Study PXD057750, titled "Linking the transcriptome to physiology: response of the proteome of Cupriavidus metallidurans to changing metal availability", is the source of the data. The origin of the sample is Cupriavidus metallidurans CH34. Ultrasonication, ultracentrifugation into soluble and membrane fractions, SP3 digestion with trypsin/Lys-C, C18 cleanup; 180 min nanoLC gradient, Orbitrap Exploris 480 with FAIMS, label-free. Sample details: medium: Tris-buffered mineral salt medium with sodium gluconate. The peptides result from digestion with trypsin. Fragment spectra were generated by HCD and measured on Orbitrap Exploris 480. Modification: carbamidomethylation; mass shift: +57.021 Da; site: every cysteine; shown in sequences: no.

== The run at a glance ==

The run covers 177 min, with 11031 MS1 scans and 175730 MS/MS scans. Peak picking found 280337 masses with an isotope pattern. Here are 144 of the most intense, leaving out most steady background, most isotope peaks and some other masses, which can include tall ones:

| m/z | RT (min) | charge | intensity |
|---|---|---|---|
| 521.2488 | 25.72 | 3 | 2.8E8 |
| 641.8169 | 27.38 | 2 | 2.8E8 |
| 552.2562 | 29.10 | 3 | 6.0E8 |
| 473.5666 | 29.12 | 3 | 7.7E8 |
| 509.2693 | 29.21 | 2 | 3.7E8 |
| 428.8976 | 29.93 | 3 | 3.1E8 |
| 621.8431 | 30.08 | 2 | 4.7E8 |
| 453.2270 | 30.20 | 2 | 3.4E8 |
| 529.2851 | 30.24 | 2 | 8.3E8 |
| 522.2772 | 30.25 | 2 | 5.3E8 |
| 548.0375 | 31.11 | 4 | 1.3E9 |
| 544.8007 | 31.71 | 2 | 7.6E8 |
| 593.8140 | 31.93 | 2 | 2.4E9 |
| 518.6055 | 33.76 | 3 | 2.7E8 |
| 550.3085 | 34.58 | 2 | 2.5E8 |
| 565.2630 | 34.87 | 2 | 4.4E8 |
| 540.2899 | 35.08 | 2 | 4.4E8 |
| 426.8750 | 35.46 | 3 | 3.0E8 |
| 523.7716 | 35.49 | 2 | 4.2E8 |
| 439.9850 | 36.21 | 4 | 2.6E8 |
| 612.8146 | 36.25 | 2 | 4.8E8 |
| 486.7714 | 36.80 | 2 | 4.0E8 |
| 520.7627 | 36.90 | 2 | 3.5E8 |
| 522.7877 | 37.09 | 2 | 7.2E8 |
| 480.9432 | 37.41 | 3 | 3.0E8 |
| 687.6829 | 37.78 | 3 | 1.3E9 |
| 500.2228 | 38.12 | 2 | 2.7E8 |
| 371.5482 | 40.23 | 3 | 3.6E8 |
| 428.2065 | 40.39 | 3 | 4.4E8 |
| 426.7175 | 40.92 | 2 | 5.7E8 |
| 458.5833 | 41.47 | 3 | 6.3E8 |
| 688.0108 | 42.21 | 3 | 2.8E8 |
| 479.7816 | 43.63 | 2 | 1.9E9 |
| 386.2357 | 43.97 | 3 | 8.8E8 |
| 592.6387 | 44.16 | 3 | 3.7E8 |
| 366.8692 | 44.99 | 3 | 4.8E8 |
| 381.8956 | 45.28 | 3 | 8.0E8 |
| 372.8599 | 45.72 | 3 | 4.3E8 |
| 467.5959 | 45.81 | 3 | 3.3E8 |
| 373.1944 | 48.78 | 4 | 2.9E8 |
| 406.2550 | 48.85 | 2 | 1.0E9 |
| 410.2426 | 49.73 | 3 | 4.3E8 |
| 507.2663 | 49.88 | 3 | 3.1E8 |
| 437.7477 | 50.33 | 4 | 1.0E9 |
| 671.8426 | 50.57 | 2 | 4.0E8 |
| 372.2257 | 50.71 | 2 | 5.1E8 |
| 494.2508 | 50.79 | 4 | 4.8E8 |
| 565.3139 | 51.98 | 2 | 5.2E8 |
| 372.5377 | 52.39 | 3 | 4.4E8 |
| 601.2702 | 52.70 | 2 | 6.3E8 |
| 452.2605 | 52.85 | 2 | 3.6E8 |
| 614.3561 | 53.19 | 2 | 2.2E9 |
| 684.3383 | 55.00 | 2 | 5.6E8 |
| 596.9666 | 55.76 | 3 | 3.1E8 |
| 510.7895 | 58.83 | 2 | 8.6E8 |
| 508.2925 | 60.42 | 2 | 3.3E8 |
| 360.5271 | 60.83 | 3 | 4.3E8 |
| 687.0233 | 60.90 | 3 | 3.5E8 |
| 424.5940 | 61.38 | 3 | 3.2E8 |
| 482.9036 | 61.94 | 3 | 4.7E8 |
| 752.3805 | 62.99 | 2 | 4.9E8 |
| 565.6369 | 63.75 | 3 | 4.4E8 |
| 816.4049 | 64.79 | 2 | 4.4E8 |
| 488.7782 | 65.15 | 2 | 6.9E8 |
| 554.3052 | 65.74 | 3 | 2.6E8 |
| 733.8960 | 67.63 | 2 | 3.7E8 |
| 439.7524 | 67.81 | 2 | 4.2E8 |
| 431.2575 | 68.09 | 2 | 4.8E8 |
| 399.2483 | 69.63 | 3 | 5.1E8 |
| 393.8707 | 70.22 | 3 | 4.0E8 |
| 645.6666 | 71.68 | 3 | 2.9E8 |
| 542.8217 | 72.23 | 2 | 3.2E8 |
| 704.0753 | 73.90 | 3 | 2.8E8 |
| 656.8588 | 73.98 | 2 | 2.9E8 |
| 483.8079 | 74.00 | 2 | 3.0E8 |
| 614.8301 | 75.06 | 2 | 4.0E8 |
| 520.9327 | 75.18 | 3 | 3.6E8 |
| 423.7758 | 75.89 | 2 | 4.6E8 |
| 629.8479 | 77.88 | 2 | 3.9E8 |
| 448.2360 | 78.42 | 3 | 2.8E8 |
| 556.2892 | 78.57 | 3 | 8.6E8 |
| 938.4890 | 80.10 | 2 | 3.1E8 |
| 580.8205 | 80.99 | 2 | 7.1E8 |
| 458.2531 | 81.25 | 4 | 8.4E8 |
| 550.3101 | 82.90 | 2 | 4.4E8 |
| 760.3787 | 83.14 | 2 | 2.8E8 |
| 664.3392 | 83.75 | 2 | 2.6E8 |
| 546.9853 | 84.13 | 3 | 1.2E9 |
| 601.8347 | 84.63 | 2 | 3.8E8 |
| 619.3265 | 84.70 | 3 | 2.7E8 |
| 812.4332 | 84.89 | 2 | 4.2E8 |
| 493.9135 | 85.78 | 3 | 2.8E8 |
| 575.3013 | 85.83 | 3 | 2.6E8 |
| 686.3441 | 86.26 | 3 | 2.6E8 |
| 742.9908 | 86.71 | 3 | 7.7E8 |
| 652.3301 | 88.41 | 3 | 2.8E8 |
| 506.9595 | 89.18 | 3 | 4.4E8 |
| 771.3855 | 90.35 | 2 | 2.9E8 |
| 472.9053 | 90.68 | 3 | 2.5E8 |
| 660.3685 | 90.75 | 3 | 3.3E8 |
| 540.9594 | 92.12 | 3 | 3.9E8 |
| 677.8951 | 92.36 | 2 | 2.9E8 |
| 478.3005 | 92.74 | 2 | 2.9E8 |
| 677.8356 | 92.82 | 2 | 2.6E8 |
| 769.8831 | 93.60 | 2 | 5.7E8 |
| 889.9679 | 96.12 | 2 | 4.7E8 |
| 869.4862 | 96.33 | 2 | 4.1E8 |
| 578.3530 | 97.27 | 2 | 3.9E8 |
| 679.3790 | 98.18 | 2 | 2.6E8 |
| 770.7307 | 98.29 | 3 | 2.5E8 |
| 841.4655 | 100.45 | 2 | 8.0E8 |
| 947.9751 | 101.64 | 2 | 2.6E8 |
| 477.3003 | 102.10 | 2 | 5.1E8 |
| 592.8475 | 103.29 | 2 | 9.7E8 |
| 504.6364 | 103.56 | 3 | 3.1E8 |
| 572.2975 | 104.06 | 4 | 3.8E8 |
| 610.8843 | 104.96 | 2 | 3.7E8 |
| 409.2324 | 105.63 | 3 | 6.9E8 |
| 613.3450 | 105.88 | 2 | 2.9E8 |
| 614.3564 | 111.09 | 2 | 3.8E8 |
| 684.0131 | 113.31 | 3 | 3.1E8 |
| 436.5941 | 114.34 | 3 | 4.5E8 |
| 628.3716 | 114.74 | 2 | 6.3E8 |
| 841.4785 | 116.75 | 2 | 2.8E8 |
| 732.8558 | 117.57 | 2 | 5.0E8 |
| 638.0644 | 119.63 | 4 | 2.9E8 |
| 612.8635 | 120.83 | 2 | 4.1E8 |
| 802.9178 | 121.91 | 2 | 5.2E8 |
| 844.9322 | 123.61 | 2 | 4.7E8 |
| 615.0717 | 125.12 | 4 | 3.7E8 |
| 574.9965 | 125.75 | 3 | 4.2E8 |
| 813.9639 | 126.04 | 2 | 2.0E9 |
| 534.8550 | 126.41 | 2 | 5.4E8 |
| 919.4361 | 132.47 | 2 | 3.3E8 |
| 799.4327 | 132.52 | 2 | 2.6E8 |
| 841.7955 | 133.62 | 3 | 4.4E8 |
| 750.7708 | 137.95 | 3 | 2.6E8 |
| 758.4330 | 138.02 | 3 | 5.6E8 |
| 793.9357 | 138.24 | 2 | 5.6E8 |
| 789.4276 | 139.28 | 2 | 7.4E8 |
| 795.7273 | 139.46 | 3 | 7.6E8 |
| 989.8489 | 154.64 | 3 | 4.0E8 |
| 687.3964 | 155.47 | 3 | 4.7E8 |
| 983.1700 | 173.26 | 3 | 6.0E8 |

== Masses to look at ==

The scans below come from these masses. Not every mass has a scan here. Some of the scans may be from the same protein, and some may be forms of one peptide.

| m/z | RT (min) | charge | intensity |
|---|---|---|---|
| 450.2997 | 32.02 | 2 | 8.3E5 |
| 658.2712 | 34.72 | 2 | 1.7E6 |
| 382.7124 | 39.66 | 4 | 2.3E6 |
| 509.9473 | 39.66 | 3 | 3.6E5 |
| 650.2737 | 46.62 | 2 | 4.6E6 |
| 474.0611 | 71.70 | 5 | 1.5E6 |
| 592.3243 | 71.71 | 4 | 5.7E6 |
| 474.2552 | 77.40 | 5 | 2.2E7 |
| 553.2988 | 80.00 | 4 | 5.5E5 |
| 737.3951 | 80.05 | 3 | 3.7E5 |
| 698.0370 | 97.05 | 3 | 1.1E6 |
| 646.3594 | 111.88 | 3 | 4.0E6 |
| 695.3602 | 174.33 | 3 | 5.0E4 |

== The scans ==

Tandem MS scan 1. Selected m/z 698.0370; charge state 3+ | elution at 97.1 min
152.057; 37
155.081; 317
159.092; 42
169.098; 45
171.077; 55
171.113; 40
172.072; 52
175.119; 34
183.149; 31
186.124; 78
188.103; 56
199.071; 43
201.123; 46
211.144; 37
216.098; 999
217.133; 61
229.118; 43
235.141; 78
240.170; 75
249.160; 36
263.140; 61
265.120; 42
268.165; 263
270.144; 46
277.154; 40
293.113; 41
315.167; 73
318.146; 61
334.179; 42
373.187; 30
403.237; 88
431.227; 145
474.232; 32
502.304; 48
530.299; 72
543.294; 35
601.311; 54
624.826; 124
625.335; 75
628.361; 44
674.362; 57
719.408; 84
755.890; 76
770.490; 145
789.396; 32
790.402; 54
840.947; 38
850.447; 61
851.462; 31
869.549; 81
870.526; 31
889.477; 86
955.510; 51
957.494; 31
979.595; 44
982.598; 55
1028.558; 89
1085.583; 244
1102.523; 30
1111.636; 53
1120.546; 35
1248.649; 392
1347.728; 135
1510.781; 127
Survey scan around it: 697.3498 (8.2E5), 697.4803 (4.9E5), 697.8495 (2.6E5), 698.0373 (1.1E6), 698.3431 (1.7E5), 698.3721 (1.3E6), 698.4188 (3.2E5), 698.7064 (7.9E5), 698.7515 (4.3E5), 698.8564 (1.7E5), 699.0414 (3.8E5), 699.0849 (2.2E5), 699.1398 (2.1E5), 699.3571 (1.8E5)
Identified fragments: b2+ (216.098), y11+ (1248.649), internal PG (155.081), internal PGI (268.165), y10+ (1085.583), internal PGIY (431.227), y12+ (1347.728), y13+ (1510.781), y11++ (624.826), y9+ (1028.558), y16++ (889.477), y13++ (755.890), b3+ (315.167), internal PGIYV (530.299), internal YV (263.140), y12++ (674.362), a2+ (188.103), y5+ (601.311), internal GN (172.072), b2-NH3+ (199.071), internal GIY (334.179), imm W (159.092), internal IY (277.154), internal GI (171.113), y15++ (840.947), internal IY-CO (249.160), y10++ (543.294)
Top candidate: TNVPGIYVYGGTIRPGNWK (prob. 99%)
Source protein: Dihydroxy-acid dehydratase (ilvD, Q1LJJ9)

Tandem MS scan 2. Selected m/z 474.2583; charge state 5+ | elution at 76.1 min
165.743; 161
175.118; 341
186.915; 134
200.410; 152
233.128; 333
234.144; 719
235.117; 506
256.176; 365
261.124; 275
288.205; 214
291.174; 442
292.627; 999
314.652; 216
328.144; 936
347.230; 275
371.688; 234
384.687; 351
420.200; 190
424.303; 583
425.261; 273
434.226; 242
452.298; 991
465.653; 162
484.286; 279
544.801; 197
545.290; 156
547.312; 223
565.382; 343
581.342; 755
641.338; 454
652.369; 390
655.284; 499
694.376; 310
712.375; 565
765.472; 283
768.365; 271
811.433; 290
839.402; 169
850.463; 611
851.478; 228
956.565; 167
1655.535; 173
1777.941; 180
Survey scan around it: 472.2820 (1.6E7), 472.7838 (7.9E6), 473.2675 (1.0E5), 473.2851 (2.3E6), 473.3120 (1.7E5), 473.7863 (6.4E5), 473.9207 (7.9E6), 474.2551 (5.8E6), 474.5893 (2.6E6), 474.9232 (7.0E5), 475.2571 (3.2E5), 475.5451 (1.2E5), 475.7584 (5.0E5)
Identified fragments: b4+ (452.298), a4+ (424.303), y6+ (712.375), y5+ (641.338), b2+ (256.176), b5+ (565.382), y1+ (175.118), y7+ (811.433), y3+ (425.261)
Top candidate: RVPVICN(deam)LKPSGAYVATDLHR (prob. 90%)
Source protein: Dihydroxy-acid dehydratase (ilvD, Q1LJJ9)

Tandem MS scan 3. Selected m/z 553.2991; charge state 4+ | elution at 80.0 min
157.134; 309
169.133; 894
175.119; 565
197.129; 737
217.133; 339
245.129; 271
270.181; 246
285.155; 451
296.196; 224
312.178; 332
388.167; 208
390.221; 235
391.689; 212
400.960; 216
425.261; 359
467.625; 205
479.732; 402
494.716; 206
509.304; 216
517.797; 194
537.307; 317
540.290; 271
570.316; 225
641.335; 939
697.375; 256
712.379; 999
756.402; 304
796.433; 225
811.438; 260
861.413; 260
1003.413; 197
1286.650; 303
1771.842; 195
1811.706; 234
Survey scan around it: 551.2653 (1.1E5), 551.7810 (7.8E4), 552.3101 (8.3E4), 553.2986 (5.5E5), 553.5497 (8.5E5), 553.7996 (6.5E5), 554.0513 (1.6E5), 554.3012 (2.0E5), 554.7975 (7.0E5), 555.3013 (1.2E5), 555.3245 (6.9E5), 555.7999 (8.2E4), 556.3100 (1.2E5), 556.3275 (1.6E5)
Compared with scan 2, the neutral mass is about 157.09 Da lighter. Recurring here: that scan's y1+, y3+, y5+, y6+ and y7+.
Identified fragments: y6+ (712.379), y5+ (641.335), a2+ (169.133), b2+ (197.129), y1+ (175.119), y3+ (425.261), y2+ (312.178), y12+ (1286.650), y4+ (540.290), y7+ (811.438), internal PVICNL (697.375), b7+ (796.433), b3+ (296.196), internal ICN (388.167)
Top candidate: VPVICNLKPSGAYVATDLHR (prob. 99%)
Source protein: Dihydroxy-acid dehydratase (ilvD, Q1LJJ9)

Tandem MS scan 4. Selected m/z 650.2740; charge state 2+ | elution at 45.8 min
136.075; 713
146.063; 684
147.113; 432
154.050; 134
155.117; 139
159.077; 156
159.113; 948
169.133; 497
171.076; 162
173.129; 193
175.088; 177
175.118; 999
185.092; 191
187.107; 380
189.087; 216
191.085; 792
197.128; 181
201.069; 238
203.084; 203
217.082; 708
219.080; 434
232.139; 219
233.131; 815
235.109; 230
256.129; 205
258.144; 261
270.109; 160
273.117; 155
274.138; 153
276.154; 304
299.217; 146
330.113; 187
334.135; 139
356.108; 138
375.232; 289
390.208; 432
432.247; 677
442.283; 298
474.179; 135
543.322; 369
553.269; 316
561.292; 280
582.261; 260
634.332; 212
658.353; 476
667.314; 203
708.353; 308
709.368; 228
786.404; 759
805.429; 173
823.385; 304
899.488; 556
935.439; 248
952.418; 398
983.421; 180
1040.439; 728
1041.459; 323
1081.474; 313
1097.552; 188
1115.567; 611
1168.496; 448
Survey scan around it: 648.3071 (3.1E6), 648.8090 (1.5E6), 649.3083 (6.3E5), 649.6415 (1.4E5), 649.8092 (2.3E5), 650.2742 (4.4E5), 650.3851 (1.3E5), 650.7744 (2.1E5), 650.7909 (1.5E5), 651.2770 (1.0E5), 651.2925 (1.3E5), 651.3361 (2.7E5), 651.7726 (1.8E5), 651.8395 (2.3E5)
Identified fragments: a2+ (191.085), y4+ (432.247), y10+ (1168.496), b2+ (219.080), y1+ (147.113), y8+ (952.418), y9+ (1081.474), y6+ (708.353), y2+ (276.154), y7+ (823.385), y5+ (561.292), y2-H2O+ (258.144), b2-H2O+ (201.069), b3-H2O+ (330.113)
Top candidate: MSEEDFEGVEK (prob. 99%)
Source protein: Dihydroxy-acid dehydratase (ilvD, Q1LJJ9)

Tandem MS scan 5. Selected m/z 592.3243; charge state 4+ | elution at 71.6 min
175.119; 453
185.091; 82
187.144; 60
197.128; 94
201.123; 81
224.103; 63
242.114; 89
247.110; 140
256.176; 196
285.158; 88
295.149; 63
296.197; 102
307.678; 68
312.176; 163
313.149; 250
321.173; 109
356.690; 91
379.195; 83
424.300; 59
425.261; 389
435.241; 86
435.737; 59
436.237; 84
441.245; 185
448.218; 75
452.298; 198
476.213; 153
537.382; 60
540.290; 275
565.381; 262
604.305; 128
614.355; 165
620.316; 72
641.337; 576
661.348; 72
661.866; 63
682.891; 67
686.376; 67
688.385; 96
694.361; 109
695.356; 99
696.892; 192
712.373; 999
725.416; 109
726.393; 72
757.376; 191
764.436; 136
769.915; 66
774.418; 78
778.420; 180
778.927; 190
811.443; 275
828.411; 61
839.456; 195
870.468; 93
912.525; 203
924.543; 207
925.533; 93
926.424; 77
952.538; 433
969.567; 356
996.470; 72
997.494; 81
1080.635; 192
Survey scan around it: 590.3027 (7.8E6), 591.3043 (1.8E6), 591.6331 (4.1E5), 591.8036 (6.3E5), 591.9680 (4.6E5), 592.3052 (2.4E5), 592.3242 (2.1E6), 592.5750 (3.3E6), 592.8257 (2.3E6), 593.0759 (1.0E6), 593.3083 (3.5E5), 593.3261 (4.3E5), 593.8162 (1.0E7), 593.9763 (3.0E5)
Compared with scan 2, this peptide measures about 0.99 Da lighter. Recurring here: that scan's b2+, b4+, b5+, y1+, y3+, y5+, y6+ and y7+.
Identified fragments: y6+ (712.373), y5+ (641.337), y1+ (175.119), b8+ (952.538), y3+ (425.261), y4+ (540.290), y7+ (811.443), b5+ (565.381), internal PSGA (313.149), a8+ (924.543), b4+ (452.298), b2+ (256.176), b7+ (839.456), b13++ (696.892), b9+ (1080.635), b14++ 13C (778.927), b14++ (778.420), y2+ (312.176), internal PSGAY (476.213), y5++ (321.173), b6+ (725.416), y6-H2O+ (694.361), internal VPV (296.197), b13-NH3++ (688.385), internal VP (197.128), y6++ (356.690), internal PSG (242.114), internal PS (185.091), b14-NH3++ (769.915), internal PSG-H2O (224.103), y2-NH3+ (295.149), a4+ (424.300)
Top candidate: RVPVICNLKPSGAYVATDLHR (prob. 99%)
Source protein: Dihydroxy-acid dehydratase (ilvD, Q1LJJ9)

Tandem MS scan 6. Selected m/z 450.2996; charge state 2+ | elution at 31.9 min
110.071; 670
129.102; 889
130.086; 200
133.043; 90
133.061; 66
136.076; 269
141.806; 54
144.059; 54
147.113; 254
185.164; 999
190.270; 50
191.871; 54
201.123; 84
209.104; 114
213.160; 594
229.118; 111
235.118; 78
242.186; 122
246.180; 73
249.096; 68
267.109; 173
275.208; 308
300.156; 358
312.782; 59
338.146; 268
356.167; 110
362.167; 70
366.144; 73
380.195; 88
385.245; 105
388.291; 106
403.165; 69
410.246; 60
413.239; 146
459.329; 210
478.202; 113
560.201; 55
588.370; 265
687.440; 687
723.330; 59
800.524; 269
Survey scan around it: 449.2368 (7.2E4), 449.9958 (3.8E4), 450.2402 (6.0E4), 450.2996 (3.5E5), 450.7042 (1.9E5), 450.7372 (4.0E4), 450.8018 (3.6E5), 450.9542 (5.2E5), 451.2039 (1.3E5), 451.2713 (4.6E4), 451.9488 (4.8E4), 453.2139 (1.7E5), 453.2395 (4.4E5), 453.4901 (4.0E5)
Identified fragments: a2+ (185.164), y1-H2O+ (129.102), y6+ (687.440), b2+ (213.160), internal VEA (300.156), y2+ (275.208), y7+ (800.524), y5+ (588.370), y1+ (147.113), y4+ (459.329), y1-NH3+ (130.086), internal LVEA (413.239), internal IK (242.186), internal VE (229.118), y3+ (388.291), internal VE-CO (201.123)
Top candidate: VLVEAIKK (prob. 99%)
Source protein: Dihydroxy-acid dehydratase (ilvD, Q1LJJ9)

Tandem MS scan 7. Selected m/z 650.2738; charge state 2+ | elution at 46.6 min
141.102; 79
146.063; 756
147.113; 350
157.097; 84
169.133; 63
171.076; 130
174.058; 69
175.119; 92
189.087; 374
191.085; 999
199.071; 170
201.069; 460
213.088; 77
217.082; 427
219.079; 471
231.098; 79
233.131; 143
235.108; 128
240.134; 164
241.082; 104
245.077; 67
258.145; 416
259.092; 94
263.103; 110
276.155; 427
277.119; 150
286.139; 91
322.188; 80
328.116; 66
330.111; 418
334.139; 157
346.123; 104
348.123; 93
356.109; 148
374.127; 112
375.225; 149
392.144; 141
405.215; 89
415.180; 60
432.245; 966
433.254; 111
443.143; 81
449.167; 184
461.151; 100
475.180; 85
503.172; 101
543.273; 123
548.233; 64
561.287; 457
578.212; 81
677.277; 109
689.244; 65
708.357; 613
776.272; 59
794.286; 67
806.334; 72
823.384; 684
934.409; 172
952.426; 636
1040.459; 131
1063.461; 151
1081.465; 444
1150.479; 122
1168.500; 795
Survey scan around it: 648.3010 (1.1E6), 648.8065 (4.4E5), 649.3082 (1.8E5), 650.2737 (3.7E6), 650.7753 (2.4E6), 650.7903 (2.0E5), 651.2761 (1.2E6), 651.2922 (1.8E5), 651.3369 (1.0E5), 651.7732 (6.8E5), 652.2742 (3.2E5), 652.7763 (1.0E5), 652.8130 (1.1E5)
Same precursor as scan 4. Recurring here: scan 4's y2+, y4+, y5+, y6+, y7+, y8+, y9+ and y10+.
Identified fragments: a2+ (191.085), y4+ (432.245), y10+ (1168.500), y7+ (823.384), y8+ (952.426), y6+ (708.357), b2+ (219.079), b2-H2O+ (201.069), y5+ (561.287), y9+ (1081.465), internal SE (217.082), y2+ (276.155), b3-H2O+ (330.111), y2-H2O+ (258.145), internal SE-CO (189.087), y1+ (147.113), internal DFEG (449.167), y8-H2O+ (934.409), internal SE-H2O (199.071), internal FEG (334.139), y9-H2O+ (1063.461), internal FE (277.119), y3+ (375.225), internal EDF (392.144), internal DF-CO (235.108), y5-H2O+ (543.273), y10-H2O+ (1150.479), internal DF (263.103), internal SEE (346.123), internal EE-H2O (241.082), internal SEED (461.151), internal EE (259.092), b3+ (348.123), internal EGV (286.139), internal GV (157.097), internal EE-CO (231.098), internal ED (245.077), internal SEE-H2O (328.116), internal EGVE (415.180)
Top candidate: MSEEDFEGVEK (prob. 99%)
Source protein: Dihydroxy-acid dehydratase (ilvD, Q1LJJ9)

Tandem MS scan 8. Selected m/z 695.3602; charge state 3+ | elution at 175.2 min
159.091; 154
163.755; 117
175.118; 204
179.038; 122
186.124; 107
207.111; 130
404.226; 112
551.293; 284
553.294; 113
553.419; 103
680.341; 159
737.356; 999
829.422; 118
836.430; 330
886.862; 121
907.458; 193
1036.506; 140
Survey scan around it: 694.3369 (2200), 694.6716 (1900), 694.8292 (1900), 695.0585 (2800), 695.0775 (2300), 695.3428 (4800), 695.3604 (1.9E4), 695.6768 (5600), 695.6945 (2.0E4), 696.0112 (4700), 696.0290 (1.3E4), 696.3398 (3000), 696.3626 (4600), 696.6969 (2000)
Identified fragments: y7+ (737.356), y8+ (836.430), y5+ (551.293), y1+ (175.118), y9+ (907.458), y6+ (680.341), y10+ (1036.506), y4+ (404.226), b2+ (186.124)
Top candidate: GKDLTIVSSFEAVGEFTAGR (prob. 90%)
Source protein: Dihydroxy-acid dehydratase (ilvD, Q1LJJ9)

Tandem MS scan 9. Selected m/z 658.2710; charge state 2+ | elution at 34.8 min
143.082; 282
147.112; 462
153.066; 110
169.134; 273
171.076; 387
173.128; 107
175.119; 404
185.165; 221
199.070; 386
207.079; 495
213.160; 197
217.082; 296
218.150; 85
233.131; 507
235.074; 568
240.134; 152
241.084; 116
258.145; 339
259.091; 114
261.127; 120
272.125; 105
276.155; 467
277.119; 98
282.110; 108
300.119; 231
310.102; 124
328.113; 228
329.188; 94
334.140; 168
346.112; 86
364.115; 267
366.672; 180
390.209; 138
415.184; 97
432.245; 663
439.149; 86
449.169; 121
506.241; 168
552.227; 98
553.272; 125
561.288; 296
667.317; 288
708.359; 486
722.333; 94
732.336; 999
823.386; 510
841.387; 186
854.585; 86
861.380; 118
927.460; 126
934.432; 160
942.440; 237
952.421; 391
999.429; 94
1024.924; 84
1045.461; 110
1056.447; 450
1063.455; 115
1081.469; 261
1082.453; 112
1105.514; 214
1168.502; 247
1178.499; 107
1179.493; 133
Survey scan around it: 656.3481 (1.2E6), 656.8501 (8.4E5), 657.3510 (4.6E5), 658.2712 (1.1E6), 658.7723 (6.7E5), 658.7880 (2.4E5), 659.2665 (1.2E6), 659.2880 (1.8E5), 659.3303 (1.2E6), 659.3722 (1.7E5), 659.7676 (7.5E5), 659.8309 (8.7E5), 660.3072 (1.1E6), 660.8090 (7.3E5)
Against scan 4, this peptide measures about 15.99 Da heavier. Shared peaks include scan 4's y2+, y4+, y5+, y6+, y7+, y8+, y9+ and y10+. Moved by the same mass: that scan's b2+ to 235.074.
Identified fragments: y4+ (432.245), b2+ (235.074), y7+ (823.386), a2+ (207.079), y6+ (708.359), y2+ (276.155), y1+ (147.112), y8+ (952.421), b2-CH4SO+ (171.076), y2-H2O+ (258.145), y5+ (561.288), b3+ (364.115), y9+ (1081.469), y10+ (1168.502), b3-CH4SO+ (300.119), internal FEG (334.140), internal DFEG (449.169), y9-H2O+ (1063.455), internal EGVE (415.184), b3-H2O+ (346.112)
Top candidate: M(ox)SEEDFEGVEK (prob. 99%)
Source protein: Dihydroxy-acid dehydratase (ilvD, Q1LJJ9)

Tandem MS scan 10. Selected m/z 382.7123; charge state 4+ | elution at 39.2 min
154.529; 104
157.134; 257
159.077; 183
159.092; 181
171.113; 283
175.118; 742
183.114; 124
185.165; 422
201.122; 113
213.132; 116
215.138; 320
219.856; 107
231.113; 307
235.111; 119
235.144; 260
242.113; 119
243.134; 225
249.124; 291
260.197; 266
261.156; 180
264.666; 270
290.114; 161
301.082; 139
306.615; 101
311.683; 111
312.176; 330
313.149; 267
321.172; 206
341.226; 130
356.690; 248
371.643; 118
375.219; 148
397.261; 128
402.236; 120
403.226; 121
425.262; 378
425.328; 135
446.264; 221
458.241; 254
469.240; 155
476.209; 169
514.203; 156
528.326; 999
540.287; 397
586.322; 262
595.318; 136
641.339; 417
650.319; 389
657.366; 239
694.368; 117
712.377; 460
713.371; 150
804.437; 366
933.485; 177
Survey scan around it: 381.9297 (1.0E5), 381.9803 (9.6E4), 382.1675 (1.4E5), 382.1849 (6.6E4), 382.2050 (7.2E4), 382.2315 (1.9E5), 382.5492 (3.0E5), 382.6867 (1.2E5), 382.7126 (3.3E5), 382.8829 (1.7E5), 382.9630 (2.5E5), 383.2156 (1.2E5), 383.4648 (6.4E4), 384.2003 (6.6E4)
Relative to scan 3, this peptide measures about 682.35 Da lighter. The peaks in common include scan 3's y1+, y2+, y3+, y4+, y5+ and y6+.
Identified fragments: y1+ (175.118), y6+ (712.377), y5+ (641.339), y4+ (540.287), y3+ (425.262), y2+ (312.176), internal PSGA (313.149), y6++ (356.690), y5++ (321.172), internal PSGAY (476.209), internal PSG (242.113), y6-H2O+ (694.368), y3++ (213.132)
Top candidate: LKPSGAYVATDLHR (prob. 90%)
Source protein: Dihydroxy-acid dehydratase (ilvD, Q1LJJ9)

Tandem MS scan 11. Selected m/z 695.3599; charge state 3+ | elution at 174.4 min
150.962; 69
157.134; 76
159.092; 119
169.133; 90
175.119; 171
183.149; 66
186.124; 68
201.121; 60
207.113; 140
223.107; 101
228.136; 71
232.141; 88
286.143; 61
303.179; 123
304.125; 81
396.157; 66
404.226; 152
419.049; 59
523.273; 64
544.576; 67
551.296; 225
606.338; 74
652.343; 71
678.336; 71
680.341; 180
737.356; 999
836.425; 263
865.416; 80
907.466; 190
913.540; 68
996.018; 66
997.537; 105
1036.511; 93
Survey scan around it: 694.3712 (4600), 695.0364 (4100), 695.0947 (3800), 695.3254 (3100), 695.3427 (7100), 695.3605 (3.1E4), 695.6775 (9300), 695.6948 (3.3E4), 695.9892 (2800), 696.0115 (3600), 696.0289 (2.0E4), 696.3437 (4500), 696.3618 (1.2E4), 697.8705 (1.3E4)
The same precursor as scan 8. Shared peaks include scan 8's y1+, y4+, y5+, y6+, y7+, y8+, y9+ and y10+.
Identified fragments: y7+ (737.356), y8+ (836.425), y5+ (551.296), y9+ (907.466), y6+ (680.341), y1+ (175.119), y4+ (404.226), y3+ (303.179), y10+ (1036.511), y2+ (232.141), internal AVG (228.136), b2+ (186.124), internal VGE (286.143)
Top candidate: GKDLTIVSSFEAVGEFTAGR (prob. 99%)
Source protein: Dihydroxy-acid dehydratase (ilvD, Q1LJJ9)

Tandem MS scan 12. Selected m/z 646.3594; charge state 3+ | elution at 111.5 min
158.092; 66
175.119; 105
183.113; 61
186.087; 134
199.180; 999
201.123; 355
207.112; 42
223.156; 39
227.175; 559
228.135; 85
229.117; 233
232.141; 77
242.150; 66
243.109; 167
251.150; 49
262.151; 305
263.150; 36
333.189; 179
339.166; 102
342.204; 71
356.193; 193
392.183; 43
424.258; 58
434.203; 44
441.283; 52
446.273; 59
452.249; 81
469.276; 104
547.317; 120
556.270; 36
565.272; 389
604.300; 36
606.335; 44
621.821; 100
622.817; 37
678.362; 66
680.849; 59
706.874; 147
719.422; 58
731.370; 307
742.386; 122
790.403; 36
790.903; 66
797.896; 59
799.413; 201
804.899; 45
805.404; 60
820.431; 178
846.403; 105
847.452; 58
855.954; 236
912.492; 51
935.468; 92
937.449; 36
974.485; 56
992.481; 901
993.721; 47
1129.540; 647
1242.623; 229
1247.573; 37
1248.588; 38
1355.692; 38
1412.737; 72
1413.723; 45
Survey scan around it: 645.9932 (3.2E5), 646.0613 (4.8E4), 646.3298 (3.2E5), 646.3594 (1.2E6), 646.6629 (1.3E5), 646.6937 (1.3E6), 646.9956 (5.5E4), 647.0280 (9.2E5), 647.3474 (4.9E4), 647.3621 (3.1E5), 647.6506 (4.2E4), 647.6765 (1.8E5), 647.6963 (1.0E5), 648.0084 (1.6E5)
Identified fragments: a2+ (199.180), y9+ (992.481), y10+ (1129.540), b2+ (227.175), y10++ (565.272), y16++ (855.954), y11+ (1242.623), y15++ (799.413), internal LNAG (356.193), y3+ (333.189), y7+ (820.431), internal NAG (243.109), y13++ (706.874), internal NA (186.087), y14++ (742.386), y5+ (547.317), y1+ (175.119), y11++ (621.821), y8+ (935.468), internal LN (228.135), y2+ (232.141), y13+ (1412.737), y12++ (678.362), y15-NH3++ (790.903), y1-NH3+ (158.092), internal AGL (242.150), y4+ (446.273), y16-NH3++ (847.452), y9-H2O+ (974.485), y17++ (912.492), internal LH (251.150), internal LH-CO (223.156), y12+ (1355.692), y15-H2O++ (790.403), y10-H2O++ (556.270)
Top candidate: ILLNAGLLHGDCLTITGR (prob. 99%)
Source protein: Dihydroxy-acid dehydratase (ilvD, Q1LJJ9)

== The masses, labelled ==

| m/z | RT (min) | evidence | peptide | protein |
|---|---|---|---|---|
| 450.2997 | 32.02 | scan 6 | VLVEAIKK | ilvD |
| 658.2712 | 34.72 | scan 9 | M(ox)SEEDFEGVEK | ilvD |
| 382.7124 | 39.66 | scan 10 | LKPSGAYVATDLHR | ilvD |
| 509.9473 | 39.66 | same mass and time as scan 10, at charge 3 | LKPSGAYVATDLHR | ilvD |
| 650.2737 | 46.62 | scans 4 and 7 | MSEEDFEGVEK | ilvD |
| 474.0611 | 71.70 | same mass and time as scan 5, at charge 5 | RVPVICNLKPSGAYVATDLHR | ilvD |
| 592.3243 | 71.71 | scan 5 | RVPVICNLKPSGAYVATDLHR | ilvD |
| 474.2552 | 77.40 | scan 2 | RVPVICN(deam)LKPSGAYVATDLHR | ilvD |
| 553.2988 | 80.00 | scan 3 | VPVICNLKPSGAYVATDLHR | ilvD |
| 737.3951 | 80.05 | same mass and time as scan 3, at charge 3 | VPVICNLKPSGAYVATDLHR | ilvD |
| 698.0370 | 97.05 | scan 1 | TNVPGIYVYGGTIRPGNWK | ilvD |
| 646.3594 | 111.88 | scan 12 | ILLNAGLLHGDCLTITGR | ilvD |
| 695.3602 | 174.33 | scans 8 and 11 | GKDLTIVSSFEAVGEFTAGR | ilvD |

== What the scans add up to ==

- Scans 1, 2, 3, 4, 5, 6, 7, 8, 9, 10, 11 and 12: 8 peptides of Dihydroxy-acid dehydratase (ilvD, Q1LJJ9). These scans cover residues 137-186, 238-245, 300-320 and 330-347 of its 557 residues.